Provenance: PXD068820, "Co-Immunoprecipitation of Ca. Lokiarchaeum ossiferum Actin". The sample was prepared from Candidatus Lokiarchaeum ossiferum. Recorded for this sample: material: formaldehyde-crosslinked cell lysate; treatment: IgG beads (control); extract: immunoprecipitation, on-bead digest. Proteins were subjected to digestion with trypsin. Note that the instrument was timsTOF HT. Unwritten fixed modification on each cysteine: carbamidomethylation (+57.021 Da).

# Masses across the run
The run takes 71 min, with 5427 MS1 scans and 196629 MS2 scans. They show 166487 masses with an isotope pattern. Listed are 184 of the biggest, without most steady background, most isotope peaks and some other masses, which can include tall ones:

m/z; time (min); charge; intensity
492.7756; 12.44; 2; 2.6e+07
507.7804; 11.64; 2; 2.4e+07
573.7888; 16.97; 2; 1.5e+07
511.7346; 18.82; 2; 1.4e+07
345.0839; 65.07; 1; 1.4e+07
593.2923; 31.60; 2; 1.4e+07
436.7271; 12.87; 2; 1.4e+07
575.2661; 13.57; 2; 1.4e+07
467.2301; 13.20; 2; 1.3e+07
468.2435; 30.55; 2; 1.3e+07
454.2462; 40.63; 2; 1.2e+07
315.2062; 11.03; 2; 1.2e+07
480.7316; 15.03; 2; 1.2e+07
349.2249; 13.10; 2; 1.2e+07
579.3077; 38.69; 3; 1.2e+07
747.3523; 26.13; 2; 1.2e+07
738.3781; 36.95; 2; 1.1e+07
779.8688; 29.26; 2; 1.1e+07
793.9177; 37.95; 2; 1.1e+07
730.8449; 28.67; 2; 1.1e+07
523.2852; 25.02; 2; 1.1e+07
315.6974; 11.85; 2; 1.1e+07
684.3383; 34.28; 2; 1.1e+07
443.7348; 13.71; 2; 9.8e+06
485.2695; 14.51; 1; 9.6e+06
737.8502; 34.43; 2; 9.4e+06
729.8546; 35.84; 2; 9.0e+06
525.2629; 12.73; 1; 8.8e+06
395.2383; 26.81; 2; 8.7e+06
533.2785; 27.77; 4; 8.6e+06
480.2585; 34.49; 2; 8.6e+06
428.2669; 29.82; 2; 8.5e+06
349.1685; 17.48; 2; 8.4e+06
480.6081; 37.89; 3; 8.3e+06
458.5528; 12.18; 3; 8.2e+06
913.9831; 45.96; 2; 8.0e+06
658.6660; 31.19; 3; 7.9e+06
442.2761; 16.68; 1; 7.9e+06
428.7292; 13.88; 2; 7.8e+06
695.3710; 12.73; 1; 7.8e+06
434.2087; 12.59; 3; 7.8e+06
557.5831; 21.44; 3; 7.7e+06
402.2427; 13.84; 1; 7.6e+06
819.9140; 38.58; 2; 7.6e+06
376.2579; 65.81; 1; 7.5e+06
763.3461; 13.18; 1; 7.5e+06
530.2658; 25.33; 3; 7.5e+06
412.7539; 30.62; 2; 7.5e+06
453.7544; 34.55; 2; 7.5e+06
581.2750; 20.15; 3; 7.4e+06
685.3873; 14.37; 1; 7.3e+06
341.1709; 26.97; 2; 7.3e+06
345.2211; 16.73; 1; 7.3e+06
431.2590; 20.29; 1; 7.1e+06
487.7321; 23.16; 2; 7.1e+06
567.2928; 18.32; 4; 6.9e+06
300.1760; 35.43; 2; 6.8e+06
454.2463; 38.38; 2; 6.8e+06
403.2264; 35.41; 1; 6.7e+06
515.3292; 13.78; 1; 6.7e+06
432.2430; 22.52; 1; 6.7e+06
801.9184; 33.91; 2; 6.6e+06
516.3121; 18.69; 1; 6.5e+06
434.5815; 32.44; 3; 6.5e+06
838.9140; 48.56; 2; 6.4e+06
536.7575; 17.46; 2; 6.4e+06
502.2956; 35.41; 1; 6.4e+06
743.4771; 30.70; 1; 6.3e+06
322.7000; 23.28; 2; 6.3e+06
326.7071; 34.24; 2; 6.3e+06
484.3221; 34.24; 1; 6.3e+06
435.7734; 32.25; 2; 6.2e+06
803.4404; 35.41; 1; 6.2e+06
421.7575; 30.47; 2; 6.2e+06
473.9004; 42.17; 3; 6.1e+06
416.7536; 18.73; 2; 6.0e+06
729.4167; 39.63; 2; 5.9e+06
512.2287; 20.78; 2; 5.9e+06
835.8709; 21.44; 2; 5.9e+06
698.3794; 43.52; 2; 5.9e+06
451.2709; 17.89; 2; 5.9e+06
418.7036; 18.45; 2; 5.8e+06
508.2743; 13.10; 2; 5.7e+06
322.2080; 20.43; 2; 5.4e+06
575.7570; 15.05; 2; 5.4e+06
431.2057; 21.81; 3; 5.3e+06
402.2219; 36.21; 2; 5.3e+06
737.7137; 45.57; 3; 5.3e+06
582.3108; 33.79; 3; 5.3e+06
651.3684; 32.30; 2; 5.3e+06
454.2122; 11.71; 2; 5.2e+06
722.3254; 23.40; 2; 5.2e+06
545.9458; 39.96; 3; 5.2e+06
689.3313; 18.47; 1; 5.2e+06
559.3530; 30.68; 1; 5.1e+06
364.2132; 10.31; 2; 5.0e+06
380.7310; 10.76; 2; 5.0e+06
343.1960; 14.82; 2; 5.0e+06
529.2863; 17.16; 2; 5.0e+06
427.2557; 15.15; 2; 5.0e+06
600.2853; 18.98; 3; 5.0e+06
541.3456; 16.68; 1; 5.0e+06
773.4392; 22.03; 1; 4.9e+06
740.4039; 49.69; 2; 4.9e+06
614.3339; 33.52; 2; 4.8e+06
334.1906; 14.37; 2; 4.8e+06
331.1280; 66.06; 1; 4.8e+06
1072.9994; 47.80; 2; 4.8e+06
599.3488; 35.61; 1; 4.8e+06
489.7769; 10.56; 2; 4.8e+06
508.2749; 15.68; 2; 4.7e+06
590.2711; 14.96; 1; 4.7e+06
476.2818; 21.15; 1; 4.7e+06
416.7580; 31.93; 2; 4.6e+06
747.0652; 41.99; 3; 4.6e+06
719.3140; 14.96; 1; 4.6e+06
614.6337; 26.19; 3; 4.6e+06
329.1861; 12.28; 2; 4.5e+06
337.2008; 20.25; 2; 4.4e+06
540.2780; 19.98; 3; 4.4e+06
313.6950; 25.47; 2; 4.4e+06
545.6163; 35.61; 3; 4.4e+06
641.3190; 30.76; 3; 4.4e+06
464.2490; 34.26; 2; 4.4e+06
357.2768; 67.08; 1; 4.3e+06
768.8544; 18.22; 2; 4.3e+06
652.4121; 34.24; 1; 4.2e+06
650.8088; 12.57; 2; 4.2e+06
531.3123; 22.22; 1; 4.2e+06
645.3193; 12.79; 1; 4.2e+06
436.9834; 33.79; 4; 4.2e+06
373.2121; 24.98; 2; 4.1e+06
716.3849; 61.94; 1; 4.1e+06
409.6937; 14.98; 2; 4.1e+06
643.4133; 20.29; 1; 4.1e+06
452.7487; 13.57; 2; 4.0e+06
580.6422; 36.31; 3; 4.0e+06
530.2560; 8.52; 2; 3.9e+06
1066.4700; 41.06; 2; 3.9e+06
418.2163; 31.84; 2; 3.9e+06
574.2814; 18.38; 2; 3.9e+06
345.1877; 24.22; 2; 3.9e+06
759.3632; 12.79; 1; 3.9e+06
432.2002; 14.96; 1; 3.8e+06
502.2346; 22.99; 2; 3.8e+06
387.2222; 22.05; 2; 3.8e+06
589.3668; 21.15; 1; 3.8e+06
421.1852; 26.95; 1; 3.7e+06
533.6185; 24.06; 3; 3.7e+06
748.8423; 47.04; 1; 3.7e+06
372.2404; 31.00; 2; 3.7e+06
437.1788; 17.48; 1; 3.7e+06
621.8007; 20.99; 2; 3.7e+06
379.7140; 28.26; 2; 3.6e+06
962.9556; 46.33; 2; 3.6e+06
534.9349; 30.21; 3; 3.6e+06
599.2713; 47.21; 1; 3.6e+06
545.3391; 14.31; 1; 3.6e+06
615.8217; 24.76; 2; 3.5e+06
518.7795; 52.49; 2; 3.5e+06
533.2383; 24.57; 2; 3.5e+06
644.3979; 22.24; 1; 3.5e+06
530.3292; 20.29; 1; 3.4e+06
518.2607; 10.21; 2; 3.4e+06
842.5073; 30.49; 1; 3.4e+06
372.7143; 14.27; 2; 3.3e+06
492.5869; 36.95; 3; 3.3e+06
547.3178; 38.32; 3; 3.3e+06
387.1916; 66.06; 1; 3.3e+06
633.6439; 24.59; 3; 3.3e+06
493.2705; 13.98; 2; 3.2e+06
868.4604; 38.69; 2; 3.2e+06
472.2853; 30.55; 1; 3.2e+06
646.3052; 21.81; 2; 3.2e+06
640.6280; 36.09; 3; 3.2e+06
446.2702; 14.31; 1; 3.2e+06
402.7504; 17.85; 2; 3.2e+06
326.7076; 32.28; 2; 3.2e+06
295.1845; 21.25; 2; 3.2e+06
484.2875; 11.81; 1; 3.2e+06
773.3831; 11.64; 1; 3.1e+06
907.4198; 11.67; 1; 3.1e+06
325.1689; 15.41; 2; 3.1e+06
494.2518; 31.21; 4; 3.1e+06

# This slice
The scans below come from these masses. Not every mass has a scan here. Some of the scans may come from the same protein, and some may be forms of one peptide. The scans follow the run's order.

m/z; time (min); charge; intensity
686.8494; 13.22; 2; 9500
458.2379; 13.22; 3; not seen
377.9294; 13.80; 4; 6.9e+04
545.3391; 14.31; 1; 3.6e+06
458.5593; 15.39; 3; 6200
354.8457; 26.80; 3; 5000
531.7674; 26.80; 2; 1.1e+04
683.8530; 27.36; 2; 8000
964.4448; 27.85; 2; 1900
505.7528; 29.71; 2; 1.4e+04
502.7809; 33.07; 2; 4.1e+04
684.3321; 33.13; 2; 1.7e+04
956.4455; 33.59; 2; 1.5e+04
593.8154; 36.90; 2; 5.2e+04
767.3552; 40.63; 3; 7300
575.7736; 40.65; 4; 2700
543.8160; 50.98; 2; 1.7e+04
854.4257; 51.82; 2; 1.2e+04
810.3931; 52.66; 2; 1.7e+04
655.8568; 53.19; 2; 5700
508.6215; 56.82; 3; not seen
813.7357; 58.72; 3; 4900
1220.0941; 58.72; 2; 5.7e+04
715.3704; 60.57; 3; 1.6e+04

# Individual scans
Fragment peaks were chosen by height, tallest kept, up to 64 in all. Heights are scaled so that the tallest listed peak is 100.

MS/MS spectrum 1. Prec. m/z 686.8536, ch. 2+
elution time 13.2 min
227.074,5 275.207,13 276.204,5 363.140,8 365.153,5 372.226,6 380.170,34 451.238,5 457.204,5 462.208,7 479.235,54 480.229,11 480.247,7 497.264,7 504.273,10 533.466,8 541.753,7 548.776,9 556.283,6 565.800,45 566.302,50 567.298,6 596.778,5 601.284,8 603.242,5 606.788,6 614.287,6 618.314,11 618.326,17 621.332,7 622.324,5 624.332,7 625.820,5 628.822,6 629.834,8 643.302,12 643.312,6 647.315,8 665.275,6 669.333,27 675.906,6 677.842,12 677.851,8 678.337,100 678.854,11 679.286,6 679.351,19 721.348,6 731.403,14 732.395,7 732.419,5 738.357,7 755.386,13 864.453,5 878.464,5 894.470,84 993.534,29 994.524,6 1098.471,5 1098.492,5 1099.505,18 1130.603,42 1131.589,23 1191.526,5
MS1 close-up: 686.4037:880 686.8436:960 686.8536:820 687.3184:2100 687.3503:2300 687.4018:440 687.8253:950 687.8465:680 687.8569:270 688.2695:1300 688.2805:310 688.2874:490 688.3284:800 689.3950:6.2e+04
Sequence: NQHVYLNNDKK [very strong]
What each peak is:
275.207 → y2+
363.140 → b3-NH3+
372.226 → y3-H2O+
380.170 → b3+
451.238 → a4+
457.204 → internal LNND
462.208 → b4-NH3+
479.235 → b4+
497.264 → y8++
504.273 → y4+
565.800 → y9++
566.302 → y9++ isotope
601.284 → y5-NH3+
618.326 → y5+
629.834 → y10++
677.851 → parent-H2O++
678.337 → parent-NH3++
731.403 → y6+
738.357 → b6-NH3+
755.386 → b6+
894.470 → y7+
993.534 → y8+
1098.492 → b9+
1130.603 → y9+

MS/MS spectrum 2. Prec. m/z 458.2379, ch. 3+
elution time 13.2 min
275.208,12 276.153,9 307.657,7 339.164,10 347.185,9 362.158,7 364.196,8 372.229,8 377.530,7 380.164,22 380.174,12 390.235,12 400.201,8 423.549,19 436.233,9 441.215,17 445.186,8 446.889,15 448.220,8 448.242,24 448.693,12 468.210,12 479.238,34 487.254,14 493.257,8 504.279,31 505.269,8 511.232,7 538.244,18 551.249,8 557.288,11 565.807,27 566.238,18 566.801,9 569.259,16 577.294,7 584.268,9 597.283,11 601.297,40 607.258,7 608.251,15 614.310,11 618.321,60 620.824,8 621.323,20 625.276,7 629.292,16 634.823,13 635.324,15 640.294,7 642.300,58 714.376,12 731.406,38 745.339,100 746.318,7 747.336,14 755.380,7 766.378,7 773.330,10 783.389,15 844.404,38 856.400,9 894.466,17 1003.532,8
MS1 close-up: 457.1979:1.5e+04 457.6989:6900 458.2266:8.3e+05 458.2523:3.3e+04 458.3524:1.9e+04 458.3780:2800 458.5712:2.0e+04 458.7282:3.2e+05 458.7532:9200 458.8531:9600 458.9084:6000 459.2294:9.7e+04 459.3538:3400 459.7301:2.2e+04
The same neutral mass as scan 1, in a different charge state and at about the same time. The peaks in common include that scan's b4+, b6+, y2+, y4+, y5+, y6+, y7+ and y9++.
Sequence: NQHVYLNNDKK [very strong]
What each peak is:
275.208 → y2+
362.158 → b3-H2O+
372.229 → y3-H2O+
380.164 → b3+
390.235 → y3+
400.201 → internal HVY
479.238 → b4+
487.254 → y4-NH3+
504.279 → y4+
557.288 → y9-NH3++
565.807 → y9++
601.297 → y5-NH3+
618.321 → y5+
620.824 → y10-H2O++
621.323 → y10-NH3++
625.276 → b5-NH3+
642.300 → b5+
714.376 → y6-NH3+
731.406 → y6+
755.380 → b6+
894.466 → y7+

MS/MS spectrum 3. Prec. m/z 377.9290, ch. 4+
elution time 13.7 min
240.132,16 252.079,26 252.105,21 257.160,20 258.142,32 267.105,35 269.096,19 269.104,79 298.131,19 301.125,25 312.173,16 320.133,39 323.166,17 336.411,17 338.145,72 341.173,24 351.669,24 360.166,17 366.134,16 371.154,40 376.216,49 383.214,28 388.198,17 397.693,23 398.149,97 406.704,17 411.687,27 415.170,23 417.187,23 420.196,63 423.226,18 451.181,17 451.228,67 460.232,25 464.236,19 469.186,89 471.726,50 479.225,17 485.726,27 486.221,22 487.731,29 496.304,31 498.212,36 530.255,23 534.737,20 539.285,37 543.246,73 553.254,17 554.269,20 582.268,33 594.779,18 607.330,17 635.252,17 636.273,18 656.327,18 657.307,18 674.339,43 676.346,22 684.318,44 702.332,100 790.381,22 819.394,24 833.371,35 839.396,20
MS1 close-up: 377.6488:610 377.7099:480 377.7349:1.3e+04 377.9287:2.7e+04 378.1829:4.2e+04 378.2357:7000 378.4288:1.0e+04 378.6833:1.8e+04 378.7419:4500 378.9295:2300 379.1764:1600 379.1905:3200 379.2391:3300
Sequence: MHEALHNHYTQK [very strong]
What each peak is:
257.160 → y2-H2O+
258.142 → y2-NH3+
269.104 → b2+
320.133 → internal HEA-H2O
338.145 → internal HEA
360.166 → b6++
376.216 → y3+
398.149 → b3+
415.170 → internal NHY
417.187 → b7++
451.181 → b4-H2O+
451.228 → internal HEAL
469.186 → b4+
485.726 → b8++
539.285 → y4+
582.268 → b5+
676.346 → y5+
790.381 → y6+
833.371 → b7+

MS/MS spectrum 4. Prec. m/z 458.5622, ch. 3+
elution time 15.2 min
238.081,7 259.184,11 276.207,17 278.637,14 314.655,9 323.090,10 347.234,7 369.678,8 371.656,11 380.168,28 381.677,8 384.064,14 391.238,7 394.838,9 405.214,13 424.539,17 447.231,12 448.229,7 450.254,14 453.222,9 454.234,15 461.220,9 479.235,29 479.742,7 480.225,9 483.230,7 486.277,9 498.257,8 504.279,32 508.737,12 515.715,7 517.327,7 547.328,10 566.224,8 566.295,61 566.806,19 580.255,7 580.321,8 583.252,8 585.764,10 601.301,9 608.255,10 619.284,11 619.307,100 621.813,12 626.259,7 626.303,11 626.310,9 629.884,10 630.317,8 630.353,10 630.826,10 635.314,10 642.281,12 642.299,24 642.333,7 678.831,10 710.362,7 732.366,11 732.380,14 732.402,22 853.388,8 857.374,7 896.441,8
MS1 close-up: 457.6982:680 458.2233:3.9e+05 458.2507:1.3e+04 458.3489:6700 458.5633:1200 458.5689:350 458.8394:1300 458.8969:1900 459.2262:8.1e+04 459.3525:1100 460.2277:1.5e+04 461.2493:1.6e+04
Relative to scan 1, this peptide measures about 0.97 Da heavier. Recurring here: that scan's b3+, b4+ and y4+. Shifted by that mass, divided by the ion's charge: scan 1's y5+ to 619.307, y6+ to 732.380, y9++ to 566.295, y10++ to 630.317.
Sequence: NQHVYLN(+0.98)NDKK [strong]
What each peak is:
369.678 → b6-NH3++
380.168 → b3+
448.229 → y7++
461.220 → b4-H2O+
479.235 → b4+
486.277 → y4-H2O+
504.279 → y4+
566.295 → y9++
601.301 → y5-H2O+
619.307 → y5+
621.813 → y10-NH3++
630.317 → y10++
642.299 → b5+
732.380 → y6+
853.388 → b7-NH3+

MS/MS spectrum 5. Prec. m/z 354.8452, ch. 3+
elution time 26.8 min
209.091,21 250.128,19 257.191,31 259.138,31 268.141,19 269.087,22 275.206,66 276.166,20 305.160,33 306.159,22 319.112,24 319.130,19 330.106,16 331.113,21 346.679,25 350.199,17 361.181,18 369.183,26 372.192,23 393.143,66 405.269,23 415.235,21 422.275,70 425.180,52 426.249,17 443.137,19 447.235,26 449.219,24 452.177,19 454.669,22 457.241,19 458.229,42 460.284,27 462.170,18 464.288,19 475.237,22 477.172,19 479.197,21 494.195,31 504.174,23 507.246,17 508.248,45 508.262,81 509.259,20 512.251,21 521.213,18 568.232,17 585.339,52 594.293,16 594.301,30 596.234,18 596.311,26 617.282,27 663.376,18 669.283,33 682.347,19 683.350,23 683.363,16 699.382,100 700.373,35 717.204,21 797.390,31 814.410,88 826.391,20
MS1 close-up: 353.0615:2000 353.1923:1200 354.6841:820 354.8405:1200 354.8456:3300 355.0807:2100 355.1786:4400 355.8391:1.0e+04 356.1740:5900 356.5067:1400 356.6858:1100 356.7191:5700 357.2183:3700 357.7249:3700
Sequence: FTDNYFKK [very strong]
What each peak is:
275.206 → y2+
350.199 → y5++
393.143 → internal DNY
422.275 → y3+
425.180 → internal NYF
458.229 → y7++
585.339 → y4+
682.347 → y5-NH3+
699.382 → y5+
797.390 → y6-NH3+
814.410 → y6+

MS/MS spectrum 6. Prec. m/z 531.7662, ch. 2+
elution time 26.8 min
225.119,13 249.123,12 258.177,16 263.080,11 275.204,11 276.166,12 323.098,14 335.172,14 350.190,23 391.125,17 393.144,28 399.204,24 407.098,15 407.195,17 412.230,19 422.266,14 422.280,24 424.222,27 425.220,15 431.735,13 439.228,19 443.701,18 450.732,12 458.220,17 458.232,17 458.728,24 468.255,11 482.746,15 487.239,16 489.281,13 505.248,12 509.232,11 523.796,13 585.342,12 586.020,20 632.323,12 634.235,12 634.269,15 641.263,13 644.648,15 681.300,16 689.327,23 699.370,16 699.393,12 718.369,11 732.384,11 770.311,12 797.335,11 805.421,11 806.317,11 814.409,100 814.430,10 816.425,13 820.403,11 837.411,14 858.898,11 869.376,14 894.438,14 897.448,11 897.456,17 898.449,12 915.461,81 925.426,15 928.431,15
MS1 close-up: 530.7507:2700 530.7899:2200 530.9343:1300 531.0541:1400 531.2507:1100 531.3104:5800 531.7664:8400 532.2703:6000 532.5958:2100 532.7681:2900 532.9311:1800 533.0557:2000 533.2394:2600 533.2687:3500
Same neutral mass as scan 5, in a different charge state and at about the same time. Recurring here: scan 5's y2+, y3+, y4+, y5+, y5++, y6+ and y7++.
Sequence: FTDNYFKK [very strong]
What each peak is:
249.123 → b2+
258.177 → y2-NH3+
275.204 → y2+
350.190 → y5++
393.144 → internal DNY
422.280 → y3+
458.232 → y7++
585.342 → y4+
641.263 → b5+
699.393 → y5+
770.311 → b6-H2O+
814.409 → y6+
897.448 → y7-H2O+
898.449 → y7-H2O+ isotope
915.461 → y7+

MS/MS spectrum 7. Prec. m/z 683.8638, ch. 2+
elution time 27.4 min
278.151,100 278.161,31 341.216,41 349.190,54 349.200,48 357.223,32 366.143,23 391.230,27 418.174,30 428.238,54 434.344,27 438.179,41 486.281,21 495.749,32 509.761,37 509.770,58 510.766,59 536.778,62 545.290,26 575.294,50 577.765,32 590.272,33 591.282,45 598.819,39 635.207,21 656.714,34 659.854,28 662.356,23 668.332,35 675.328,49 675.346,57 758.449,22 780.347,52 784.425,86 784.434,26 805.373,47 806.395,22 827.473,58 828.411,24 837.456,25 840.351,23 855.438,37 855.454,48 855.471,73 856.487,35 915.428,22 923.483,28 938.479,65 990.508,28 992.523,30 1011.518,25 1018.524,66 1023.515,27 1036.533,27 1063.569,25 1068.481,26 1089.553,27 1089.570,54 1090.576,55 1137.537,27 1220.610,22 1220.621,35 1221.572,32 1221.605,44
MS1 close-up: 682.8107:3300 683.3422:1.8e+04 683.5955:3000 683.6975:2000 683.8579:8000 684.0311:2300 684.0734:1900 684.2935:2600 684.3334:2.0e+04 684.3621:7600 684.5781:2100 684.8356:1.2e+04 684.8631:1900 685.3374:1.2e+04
Sequence: VTRQEGLAYAMK [very strong]
What each peak is:
278.151 → y2+
349.190 → y3+
357.223 → b3+
428.238 → b8++
509.770 → b9++
536.778 → b10-NH3++
545.290 → b10++
575.294 → y10-NH3++
675.346 → parent-NH3++
784.434 → b7+
827.473 → a8+
837.456 → b8-H2O+
855.471 → b8+
1018.524 → b9+
1089.570 → b10+
1090.576 → b10+ isotope
1220.610 → b11+

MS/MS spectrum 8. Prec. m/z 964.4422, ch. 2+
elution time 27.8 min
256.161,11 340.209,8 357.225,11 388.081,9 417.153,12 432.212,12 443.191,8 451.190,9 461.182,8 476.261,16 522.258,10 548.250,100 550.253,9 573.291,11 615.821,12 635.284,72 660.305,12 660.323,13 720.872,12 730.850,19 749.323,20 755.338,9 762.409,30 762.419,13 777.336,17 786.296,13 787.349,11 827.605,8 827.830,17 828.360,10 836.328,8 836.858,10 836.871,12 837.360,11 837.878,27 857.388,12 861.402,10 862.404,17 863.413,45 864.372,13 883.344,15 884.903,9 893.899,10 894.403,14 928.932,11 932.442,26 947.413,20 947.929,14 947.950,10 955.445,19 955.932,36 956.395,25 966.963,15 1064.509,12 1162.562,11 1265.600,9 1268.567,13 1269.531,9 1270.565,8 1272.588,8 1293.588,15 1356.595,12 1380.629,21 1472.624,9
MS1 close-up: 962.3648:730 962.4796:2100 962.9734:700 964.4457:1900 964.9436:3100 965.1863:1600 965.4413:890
Sequence: AAITTDSGM(+15.99)TTLNSPCSGK [very strong]
What each peak is:
256.161 → b3+
451.190 → y4+
548.250 → y5+
573.291 → b6+
635.284 → y6+
660.323 → b7+
749.323 → y7+
777.336 → y15-H2O++
828.360 → y16-NH3++
836.858 → y16++
837.360 → y16++ isotope
862.404 → y8+
864.372 → b9+
884.903 → y17-NH3++
928.932 → y18++
932.442 → parent-CH4SO++
947.413 → b10-H2O+
955.445 → parent-H2O++
955.932 → parent-NH3++
1064.509 → y10+
1265.600 → a13+
1268.567 → y12+
1293.588 → b13+
1380.629 → b14+

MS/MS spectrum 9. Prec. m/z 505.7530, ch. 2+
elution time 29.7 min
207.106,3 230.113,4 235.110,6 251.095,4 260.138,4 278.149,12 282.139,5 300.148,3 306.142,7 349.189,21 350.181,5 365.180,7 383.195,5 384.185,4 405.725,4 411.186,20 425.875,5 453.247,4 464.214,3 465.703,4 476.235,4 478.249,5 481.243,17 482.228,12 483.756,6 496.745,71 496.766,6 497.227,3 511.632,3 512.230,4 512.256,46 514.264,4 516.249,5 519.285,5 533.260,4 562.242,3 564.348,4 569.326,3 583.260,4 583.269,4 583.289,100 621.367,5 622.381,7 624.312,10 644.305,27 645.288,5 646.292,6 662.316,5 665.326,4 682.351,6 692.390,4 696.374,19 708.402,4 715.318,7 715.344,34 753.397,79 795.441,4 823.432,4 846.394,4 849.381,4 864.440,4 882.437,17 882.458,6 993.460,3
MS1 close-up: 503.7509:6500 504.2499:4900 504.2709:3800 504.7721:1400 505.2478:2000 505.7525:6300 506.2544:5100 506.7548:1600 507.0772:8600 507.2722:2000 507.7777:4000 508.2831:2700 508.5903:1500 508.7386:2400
Compared with scan 7, this peptide measures about 356.22 Da lighter. The peaks in common include that scan's y2+ and y3+. Shifted by that mass: scan 7's b9+ to 662.316 (b6+ here).
Sequence: QEGLAYAMK [very strong]
What each peak is:
230.113 → a2+
278.149 → y2+
306.142 → internal AYA
349.189 → y3+
411.186 → b4-NH3+
481.243 → b5-H2O+
482.228 → b5-NH3+
496.745 → parent-H2O++
512.256 → y4+
583.289 → y5+
644.305 → b6-H2O+
645.288 → b6-NH3+
662.316 → b6+
696.374 → y6+
715.344 → b7-H2O+
753.397 → y7+
882.437 → y8+

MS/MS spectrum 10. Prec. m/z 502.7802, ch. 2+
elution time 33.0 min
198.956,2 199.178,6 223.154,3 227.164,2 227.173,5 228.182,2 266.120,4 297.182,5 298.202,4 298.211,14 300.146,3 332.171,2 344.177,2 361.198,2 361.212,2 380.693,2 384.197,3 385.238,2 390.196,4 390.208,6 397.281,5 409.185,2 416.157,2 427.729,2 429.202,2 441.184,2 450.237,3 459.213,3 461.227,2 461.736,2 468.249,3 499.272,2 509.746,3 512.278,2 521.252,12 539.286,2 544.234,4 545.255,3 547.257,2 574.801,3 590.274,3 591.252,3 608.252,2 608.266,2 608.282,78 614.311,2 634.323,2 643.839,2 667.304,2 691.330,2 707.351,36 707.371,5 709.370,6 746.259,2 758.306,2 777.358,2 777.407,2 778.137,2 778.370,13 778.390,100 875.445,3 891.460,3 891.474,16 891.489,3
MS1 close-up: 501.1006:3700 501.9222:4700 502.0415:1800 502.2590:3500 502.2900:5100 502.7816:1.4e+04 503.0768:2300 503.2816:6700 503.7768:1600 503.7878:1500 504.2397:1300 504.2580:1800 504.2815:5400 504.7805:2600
Sequence: IIAVSMGTGR [very strong]
What each peak is:
199.178 → a2+
227.173 → b2+
298.211 → b3+
380.693 → y8-H2O++
390.208 → y4+
397.281 → b4+
521.252 → y5+
590.274 → y6-H2O+
591.252 → y6-NH3+
608.282 → y6+
707.351 → y7+
778.390 → y8+
891.474 → y9+

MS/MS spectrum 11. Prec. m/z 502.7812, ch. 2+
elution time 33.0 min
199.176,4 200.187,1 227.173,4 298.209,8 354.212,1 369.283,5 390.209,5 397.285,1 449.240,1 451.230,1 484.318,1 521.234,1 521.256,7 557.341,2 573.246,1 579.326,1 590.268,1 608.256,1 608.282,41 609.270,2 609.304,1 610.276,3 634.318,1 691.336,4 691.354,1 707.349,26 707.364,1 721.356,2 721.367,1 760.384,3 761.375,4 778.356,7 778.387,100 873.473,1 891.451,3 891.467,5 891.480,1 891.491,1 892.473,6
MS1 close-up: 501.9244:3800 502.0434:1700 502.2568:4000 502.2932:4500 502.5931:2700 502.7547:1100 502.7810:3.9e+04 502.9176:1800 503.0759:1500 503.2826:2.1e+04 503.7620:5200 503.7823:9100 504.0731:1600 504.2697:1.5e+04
Same precursor as scan 10 and at about the same time. The peaks in common include scan 10's b3+, b4+, y4+, y5+, y6+, y7+, y8+ and y9+.
Sequence: IIAVSMGTGR [very strong]
What each peak is:
227.173 → b2+
298.209 → b3+
369.283 → a4+
390.209 → y4+
397.285 → b4+
484.318 → b5+
521.256 → y5+
590.268 → y6-H2O+
608.282 → y6+
707.349 → y7+
760.384 → y8-H2O+
761.375 → y8-NH3+
778.387 → y8+
873.473 → y9-H2O+
891.467 → y9+

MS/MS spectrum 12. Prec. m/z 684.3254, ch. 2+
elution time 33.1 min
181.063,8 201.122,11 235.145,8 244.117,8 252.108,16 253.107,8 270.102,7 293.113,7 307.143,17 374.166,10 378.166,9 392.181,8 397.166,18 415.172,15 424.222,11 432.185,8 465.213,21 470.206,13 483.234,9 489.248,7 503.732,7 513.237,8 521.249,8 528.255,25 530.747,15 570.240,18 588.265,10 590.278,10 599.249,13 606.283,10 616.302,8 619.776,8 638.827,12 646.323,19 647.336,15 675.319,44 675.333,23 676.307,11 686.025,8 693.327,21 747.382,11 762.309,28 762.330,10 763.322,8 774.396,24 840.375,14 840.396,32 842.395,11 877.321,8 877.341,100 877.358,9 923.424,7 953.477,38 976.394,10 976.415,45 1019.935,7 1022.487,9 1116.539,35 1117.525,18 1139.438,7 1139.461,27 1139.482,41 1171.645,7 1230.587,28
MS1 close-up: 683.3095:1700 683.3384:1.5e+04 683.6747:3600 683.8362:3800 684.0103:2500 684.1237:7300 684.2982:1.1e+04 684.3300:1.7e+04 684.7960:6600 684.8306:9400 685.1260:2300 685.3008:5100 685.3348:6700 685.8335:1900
Sequence: HNYLFVECSAK [very strong]
What each peak is:
201.122 → y2-NH3+
252.108 → b2+
397.166 → b3-H2O+
415.172 → b3+
424.222 → internal YLF
465.213 → y4+
528.255 → b4+
675.319 → b5+
676.307 → y6-NH3+
693.327 → y6+
774.396 → b6+
840.396 → y7+
953.477 → y8+
1116.539 → y9+
1230.587 → y10+
Apparently also in the isolation window: EVYVDYEYCK [z=2] - y2+ 307.143, b3+ 392.181, y3+ 470.206, y4+ 599.249, y5+ 762.309, y6+ 877.341, y7+ 976.415

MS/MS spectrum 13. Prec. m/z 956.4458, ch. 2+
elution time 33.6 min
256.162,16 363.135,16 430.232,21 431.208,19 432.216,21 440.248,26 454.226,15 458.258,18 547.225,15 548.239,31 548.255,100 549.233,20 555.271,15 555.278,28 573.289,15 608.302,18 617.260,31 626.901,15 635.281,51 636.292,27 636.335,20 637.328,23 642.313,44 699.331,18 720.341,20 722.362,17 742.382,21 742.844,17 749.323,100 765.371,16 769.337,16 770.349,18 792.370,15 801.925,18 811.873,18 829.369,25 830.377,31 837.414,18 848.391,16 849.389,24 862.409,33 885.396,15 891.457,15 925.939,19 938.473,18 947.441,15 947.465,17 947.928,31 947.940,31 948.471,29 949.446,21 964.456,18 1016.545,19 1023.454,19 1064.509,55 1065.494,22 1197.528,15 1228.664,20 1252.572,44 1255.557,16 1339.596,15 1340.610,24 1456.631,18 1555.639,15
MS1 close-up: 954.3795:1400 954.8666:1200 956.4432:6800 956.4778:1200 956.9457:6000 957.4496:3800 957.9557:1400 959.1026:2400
Compared with scan 8, the neutral mass is about 15.99 Da lighter. The peaks in common include scan 8's b3+, b6+, y5+, y6+, y7+, y8+ and y10+. Shifted by that mass: scan 8's b9+ to 848.391, y12+ to 1252.572.
Sequence: AAITTDSGMTTLNSPCSGK [very strong]
What each peak is:
256.162 → b3+
430.232 → internal TTLN
440.248 → b5-H2O+
458.258 → b5+
548.255 → y5+
555.278 → b6-H2O+
573.289 → b6+
617.260 → y6-H2O+
635.281 → y6+
642.313 → b7-H2O+
699.331 → b8-H2O+
749.323 → y7+
769.337 → y15-H2O++
830.377 → b9-H2O+
848.391 → b9+
862.409 → y8+
885.396 → y17++
947.441 → parent-H2O++
947.928 → parent-NH3++
947.940 → parent-H2O++ isotope
949.446 → b10+
1064.509 → y10+
1252.572 → y12+
1339.596 → y13+
1340.610 → y13+ isotope

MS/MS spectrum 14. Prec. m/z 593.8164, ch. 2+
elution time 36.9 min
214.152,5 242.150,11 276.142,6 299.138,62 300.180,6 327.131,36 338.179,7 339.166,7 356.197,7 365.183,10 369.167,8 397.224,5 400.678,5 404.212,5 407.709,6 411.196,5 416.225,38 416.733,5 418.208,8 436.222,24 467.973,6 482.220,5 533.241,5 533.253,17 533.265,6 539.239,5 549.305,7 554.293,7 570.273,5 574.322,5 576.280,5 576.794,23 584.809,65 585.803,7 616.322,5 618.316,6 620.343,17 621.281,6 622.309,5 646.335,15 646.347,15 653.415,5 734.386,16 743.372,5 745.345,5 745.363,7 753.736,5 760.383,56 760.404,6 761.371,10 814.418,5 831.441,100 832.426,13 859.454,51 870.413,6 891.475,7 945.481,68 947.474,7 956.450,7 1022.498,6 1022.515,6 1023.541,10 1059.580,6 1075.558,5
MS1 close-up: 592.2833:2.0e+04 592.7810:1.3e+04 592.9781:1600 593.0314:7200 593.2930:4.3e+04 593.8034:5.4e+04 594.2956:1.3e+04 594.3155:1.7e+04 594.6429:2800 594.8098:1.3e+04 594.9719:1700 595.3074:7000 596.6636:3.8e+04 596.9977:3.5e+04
Sequence: QLNPNALASMK [very strong]
What each peak is:
214.152 → a2+
242.150 → b2+
338.179 → b3-H2O+
339.166 → b3-NH3+
356.197 → b3+
365.183 → y3+
407.709 → y8-NH3++
416.225 → y8++
418.208 → y4-H2O+
436.222 → y4+
549.305 → y5+
554.293 → internal PNALAS
584.809 → parent-H2O++
620.343 → y6+
734.386 → y7+
814.418 → y8-NH3+
831.441 → y8+
891.475 → b9-H2O+
945.481 → y9+
1022.515 → b10-H2O+

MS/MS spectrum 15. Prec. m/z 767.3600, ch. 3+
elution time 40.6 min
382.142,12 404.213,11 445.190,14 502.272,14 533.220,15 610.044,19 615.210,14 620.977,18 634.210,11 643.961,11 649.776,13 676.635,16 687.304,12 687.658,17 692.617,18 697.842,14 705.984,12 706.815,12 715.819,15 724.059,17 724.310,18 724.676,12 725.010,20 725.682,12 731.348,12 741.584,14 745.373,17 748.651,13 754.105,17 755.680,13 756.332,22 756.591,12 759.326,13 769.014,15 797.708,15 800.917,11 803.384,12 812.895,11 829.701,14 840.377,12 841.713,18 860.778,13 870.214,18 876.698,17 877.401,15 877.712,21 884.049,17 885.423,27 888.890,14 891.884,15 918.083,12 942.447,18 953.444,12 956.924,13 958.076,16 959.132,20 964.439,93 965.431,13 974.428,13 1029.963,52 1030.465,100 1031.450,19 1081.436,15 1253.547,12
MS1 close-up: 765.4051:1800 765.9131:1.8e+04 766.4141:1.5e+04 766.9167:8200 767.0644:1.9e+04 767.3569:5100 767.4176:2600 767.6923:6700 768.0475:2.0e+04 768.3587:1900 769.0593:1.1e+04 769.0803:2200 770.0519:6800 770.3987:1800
Sequence: GALMCYDVHNHLSFEHLEK [strong]
What each peak is:
533.220 → b5+
649.776 → b11++
745.373 → y12++
964.439 → y15++
1029.963 → y16++
1030.465 → y16++ isotope

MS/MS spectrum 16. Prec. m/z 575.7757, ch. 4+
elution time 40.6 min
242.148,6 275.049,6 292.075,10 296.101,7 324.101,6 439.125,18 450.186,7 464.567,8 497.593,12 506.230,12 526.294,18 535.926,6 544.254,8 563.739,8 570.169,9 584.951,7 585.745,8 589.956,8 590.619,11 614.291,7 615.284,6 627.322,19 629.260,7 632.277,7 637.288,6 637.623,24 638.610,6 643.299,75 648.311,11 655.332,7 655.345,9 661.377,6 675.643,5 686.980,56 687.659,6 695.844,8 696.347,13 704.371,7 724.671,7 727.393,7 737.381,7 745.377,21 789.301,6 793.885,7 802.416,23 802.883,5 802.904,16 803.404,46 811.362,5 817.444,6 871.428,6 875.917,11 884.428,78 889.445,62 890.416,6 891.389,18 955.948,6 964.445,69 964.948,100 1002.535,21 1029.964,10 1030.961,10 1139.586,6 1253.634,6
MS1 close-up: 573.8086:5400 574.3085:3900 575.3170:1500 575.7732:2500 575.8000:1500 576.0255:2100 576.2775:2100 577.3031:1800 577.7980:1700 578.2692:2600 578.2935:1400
Same neutral mass as scan 15, in a different charge state and at about the same time. Shared peaks include scan 15's y12++, y15++ and y16++.
Sequence: GALMCYDVHNHLSFEHLEK [very strong]
What each peak is:
242.148 → b3+
324.101 → internal CY
526.294 → y4+
570.169 → internal MCYD
589.956 → y14+++
627.322 → y10++
643.299 → y15+++
655.345 → y5+
675.643 → b17+++
686.980 → y16+++
695.844 → y11++
696.347 → y11++ isotope
724.671 → y17+++
745.377 → y12++
793.885 → y13-H2O++
802.416 → y6+
802.904 → y13++
871.428 → y7-H2O+
875.917 → y14-NH3++
884.428 → y14++
889.445 → y7+
964.445 → y15++
964.948 → y15++ isotope
1002.535 → y8+
1029.964 → y16++
1139.586 → y9+
1253.634 → y10+

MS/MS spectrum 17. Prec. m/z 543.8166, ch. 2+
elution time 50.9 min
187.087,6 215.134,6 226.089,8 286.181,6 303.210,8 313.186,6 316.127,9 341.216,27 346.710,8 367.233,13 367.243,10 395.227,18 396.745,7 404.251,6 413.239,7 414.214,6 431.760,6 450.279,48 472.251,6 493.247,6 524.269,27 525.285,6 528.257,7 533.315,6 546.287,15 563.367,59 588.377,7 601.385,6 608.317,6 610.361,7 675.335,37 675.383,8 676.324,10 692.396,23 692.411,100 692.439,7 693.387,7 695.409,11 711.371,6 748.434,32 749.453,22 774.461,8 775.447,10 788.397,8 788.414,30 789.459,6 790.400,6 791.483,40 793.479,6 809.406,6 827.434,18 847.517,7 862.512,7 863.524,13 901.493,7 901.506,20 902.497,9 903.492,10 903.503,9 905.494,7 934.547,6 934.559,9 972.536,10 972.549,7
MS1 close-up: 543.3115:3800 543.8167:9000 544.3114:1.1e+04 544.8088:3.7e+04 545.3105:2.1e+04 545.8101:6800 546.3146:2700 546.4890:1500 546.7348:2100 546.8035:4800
Sequence: (-17.03)-QLAVEIFKR [very strong]
What each peak is:
303.210 → y2+
346.710 → y5++
367.233 → a4+
395.227 → b4+
413.239 → internal LAVE
431.760 → y7++
450.279 → y3+
524.269 → b5+
563.367 → y4+
675.383 → y5-NH3+
692.411 → y5+
774.461 → y6-NH3+
791.483 → y6+
862.512 → y7+

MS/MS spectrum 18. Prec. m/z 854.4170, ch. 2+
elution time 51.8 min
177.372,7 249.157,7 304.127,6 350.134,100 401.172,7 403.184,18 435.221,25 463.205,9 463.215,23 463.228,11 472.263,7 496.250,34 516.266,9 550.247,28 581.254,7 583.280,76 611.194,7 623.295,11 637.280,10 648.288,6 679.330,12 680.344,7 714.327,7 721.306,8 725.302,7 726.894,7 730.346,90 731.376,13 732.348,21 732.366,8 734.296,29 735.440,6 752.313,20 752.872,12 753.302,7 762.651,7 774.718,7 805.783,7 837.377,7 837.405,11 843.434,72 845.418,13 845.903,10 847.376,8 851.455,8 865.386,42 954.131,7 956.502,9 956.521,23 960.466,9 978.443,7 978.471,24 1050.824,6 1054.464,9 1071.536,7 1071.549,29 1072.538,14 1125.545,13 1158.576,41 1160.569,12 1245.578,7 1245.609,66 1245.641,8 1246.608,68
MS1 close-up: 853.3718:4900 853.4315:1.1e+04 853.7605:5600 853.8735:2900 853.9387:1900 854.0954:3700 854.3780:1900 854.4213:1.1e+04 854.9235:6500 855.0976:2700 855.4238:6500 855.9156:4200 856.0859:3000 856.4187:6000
Sequence: GEYISSDILFSGTYR [very strong]
What each peak is:
350.134 → b3+
403.184 → internal ISSD
435.221 → a4+
463.215 → b4+
496.250 → y4+
550.247 → b5+
583.280 → y5+
637.280 → b6+
730.346 → y6+
734.296 → b7-H2O+
752.313 → b7+
752.872 → y13-NH3++
843.434 → y7+
845.418 → parent-H2O++
845.903 → parent-NH3++
847.376 → b8-H2O+
865.386 → b8+
956.521 → y8+
960.466 → b9-H2O+
978.471 → b9+
1071.549 → y9+
1125.545 → b10+
1158.576 → y10+
1245.609 → y11+
1246.608 → y11+ isotope

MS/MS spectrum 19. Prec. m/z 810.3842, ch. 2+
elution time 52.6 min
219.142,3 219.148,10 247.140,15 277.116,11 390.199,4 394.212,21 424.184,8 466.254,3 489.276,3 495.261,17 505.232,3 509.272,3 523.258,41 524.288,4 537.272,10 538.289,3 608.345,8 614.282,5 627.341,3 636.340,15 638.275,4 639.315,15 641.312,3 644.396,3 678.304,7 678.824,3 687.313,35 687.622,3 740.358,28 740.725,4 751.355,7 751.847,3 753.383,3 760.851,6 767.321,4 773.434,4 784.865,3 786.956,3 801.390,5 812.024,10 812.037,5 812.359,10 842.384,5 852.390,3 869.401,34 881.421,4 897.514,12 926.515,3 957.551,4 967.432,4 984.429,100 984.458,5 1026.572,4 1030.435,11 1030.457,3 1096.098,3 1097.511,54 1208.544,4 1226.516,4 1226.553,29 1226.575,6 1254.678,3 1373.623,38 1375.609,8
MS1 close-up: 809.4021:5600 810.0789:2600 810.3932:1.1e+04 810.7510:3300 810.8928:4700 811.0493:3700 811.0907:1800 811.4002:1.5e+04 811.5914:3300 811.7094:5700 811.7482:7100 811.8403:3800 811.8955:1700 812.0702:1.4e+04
Sequence: VFFEIDETDTTFR [very strong]
What each peak is:
219.148 → a2+
390.199 → internal FEI
394.212 → b3+
424.184 → internal FFE
495.261 → a4+
505.232 → internal FEID
523.258 → b4+
524.288 → y4+
537.272 → internal FFEI
608.345 → a5+
636.340 → b5+
639.315 → y5+
678.304 → y11-H2O++
687.313 → y11++
740.358 → y6+
751.847 → y12-H2O++
760.851 → y12++
869.401 → y7+
984.429 → y8+
1097.511 → y9+
1208.544 → y10-H2O+
1226.553 → y10+
1373.623 → y11+

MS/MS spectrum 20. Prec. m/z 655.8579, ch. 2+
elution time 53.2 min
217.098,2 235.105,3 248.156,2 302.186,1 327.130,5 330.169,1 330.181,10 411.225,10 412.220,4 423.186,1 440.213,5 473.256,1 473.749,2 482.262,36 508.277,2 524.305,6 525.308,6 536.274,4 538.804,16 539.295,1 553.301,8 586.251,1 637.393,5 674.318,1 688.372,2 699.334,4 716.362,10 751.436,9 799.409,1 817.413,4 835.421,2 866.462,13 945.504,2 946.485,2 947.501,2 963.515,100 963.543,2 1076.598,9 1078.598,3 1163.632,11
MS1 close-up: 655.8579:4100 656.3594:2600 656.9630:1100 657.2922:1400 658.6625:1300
Sequence: FSLPDNLLYTK [very strong]
What each peak is:
217.098 → b2-H2O+
235.105 → b2+
327.130 → internal PDN
330.181 → b3-H2O+
411.225 → y3+
440.213 → internal LPDN
473.256 → y8-H2O++
473.749 → y8-NH3++
482.262 → y8++
524.305 → y4+
538.804 → y9++
553.301 → internal PDNLL
637.393 → y5+
674.318 → b6+
716.362 → internal PDNLLY
751.436 → y6+
866.462 → y7+
945.504 → y8-H2O+
946.485 → y8-NH3+
963.515 → y8+
1076.598 → y9+
1163.632 → y10+

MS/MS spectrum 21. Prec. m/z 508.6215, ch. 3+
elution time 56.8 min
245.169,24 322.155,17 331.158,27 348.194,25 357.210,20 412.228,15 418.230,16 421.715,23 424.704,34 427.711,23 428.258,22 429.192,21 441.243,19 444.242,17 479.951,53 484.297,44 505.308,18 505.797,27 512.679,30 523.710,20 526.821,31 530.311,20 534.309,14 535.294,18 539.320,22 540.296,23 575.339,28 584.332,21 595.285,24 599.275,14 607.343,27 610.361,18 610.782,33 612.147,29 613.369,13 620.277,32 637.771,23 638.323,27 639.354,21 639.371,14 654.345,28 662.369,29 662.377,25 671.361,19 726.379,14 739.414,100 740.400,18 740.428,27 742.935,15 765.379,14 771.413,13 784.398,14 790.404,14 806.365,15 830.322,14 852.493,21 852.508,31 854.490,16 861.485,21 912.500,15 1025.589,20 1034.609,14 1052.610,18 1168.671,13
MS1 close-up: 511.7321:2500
Sequence: SLGVDSLITNVLHR [strong]
What each peak is:
357.210 → b4+
526.821 → y9++
584.332 → y10++
654.345 → b7-H2O+
662.377 → y12++
739.414 → y6+
852.508 → y7+
1034.609 → y9-H2O+
1052.610 → y9+

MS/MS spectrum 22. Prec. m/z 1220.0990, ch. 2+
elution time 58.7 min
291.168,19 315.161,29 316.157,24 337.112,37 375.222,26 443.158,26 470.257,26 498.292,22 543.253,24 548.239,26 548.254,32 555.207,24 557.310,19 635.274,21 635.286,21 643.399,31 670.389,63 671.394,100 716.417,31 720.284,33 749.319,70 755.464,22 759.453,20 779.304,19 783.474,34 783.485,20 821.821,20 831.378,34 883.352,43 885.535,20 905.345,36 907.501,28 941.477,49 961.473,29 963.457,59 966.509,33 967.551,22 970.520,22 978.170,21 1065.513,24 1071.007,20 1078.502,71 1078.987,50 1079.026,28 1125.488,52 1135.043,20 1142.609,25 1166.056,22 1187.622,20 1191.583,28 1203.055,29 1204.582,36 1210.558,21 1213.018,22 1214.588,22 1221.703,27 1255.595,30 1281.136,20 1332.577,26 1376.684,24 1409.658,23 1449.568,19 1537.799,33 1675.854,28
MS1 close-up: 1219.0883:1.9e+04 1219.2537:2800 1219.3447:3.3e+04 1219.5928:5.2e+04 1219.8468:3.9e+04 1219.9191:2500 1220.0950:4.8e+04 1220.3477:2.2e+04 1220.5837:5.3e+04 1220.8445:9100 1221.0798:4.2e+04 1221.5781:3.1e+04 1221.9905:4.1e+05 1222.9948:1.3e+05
Compared with scan 13, the neutral mass is about 527.31 Da heavier. Shared peaks include that scan's y5+, y6+ and y7+. Moved by the same mass: scan 13's b3+ to 783.474 (b8+ here).
Sequence: IGIPFAAITTDSGMTTLNSPCSGK [strong]
What each peak is:
291.168 → y3+
548.254 → y5+
635.286 → y6+
670.389 → b7+
749.319 → y7+
783.474 → b8+
963.457 → y9+
967.551 → b10-H2O+
1078.502 → y21++
1135.043 → y22++
1187.622 → b12+

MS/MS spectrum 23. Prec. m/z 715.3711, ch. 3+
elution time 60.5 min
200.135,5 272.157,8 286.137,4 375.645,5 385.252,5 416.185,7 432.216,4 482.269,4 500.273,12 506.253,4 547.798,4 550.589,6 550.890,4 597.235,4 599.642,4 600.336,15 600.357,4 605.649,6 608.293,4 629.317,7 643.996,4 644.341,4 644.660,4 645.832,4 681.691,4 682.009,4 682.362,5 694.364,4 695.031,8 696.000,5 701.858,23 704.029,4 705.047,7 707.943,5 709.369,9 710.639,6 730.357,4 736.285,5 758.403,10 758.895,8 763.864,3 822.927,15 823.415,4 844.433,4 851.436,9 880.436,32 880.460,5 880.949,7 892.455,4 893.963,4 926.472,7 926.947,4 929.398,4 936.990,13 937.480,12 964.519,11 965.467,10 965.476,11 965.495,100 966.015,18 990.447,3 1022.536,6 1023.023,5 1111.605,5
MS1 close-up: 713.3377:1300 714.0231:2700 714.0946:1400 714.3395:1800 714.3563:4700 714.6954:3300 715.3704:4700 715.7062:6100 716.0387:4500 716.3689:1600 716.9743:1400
Sequence: TLGLDEIGYAFLHNPNELK [very strong]
What each peak is:
272.157 → b3+
385.252 → b4+
482.269 → b5-H2O+
500.273 → b5+
600.336 → y5+
629.317 → b6+
643.996 → y17+++
681.691 → y18+++
701.858 → y12++
709.369 → parent-H2O+++
758.403 → y13++
822.927 → y14++
851.436 → y7+
880.436 → y15++
936.990 → y16++
964.519 → y8+
965.495 → y17++
1111.605 → y9+

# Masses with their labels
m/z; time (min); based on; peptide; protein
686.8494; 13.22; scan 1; NQHVYLNNDKK; GTP-binding protein (A0ABY6HQG9)
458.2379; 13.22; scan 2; NQHVYLNNDKK; GTP-binding protein (A0ABY6HQG9)
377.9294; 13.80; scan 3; MHEALHNHYTQK; -
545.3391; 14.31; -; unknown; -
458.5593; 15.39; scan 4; NQHVYLN(+0.98)NDKK; GTP-binding protein (A0ABY6HQG9)
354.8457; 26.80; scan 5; FTDNYFKK; GTP-binding protein (A0ABY6HQG9)
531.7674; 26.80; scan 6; FTDNYFKK; GTP-binding protein (A0ABY6HQG9)
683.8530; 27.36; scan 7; VTRQEGLAYAMK; GTP-binding protein (A0ABY6HQG9)
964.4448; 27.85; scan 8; AAITTDSGM(+15.99)TTLNSPCSGK; GTP-binding protein (A0ABY6HQG9)
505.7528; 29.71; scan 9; QEGLAYAMK; GTP-binding protein (A0ABY6HQG9)
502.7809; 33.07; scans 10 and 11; IIAVSMGTGR; rpo7
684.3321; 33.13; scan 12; HNYLFVECSAK; GTP-binding protein (A0ABY6HQG9)
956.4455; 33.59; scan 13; AAITTDSGMTTLNSPCSGK; GTP-binding protein (A0ABY6HQG9)
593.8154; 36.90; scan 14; QLNPNALASMK; GTP-binding protein (A0ABY6HQG9)
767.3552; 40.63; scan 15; GALMCYDVHNHLSFEHLEK; GTP-binding protein (A0ABY6HQG9)
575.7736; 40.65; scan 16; GALMCYDVHNHLSFEHLEK; GTP-binding protein (A0ABY6HQG9)
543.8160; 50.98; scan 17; (-17.03)-QLAVEIFKR; GTP-binding protein (A0ABY6HQG9)
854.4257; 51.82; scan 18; GEYISSDILFSGTYR; GTP-binding protein (A0ABY6HQG9)
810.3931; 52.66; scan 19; VFFEIDETDTTFR; Uncharacterized protein (A0ABY6HK84)
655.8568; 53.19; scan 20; FSLPDNLLYTK; GTP-binding protein (A0ABY6HQG9)
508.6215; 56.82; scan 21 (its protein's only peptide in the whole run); SLGVDSLITNVLHR; Nitroreductase domain-containing protein (A0ABY6HMR5) (rests on one peptide)
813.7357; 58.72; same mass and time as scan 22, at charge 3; IGIPFAAITTDSGMTTLNSPCSGK; GTP-binding protein (A0ABY6HQG9)
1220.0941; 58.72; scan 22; IGIPFAAITTDSGMTTLNSPCSGK; GTP-binding protein (A0ABY6HQG9)
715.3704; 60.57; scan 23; TLGLDEIGYAFLHNPNELK; GTP-binding protein (A0ABY6HQG9)

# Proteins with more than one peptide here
- Scans 1, 2, 4, 5, 6, 7, 8, 9, 12, 13, 14, 15, 16, 17, 18, 20, 22 and 23: 13 peptides of GTP-binding protein (NEF87_002033, A0ABY6HQG9). These scans cover residues 9-49, 58-81, 84-94, 159-166, 183-197, 226-244, 271-293 and 304-312 of its 317 residues.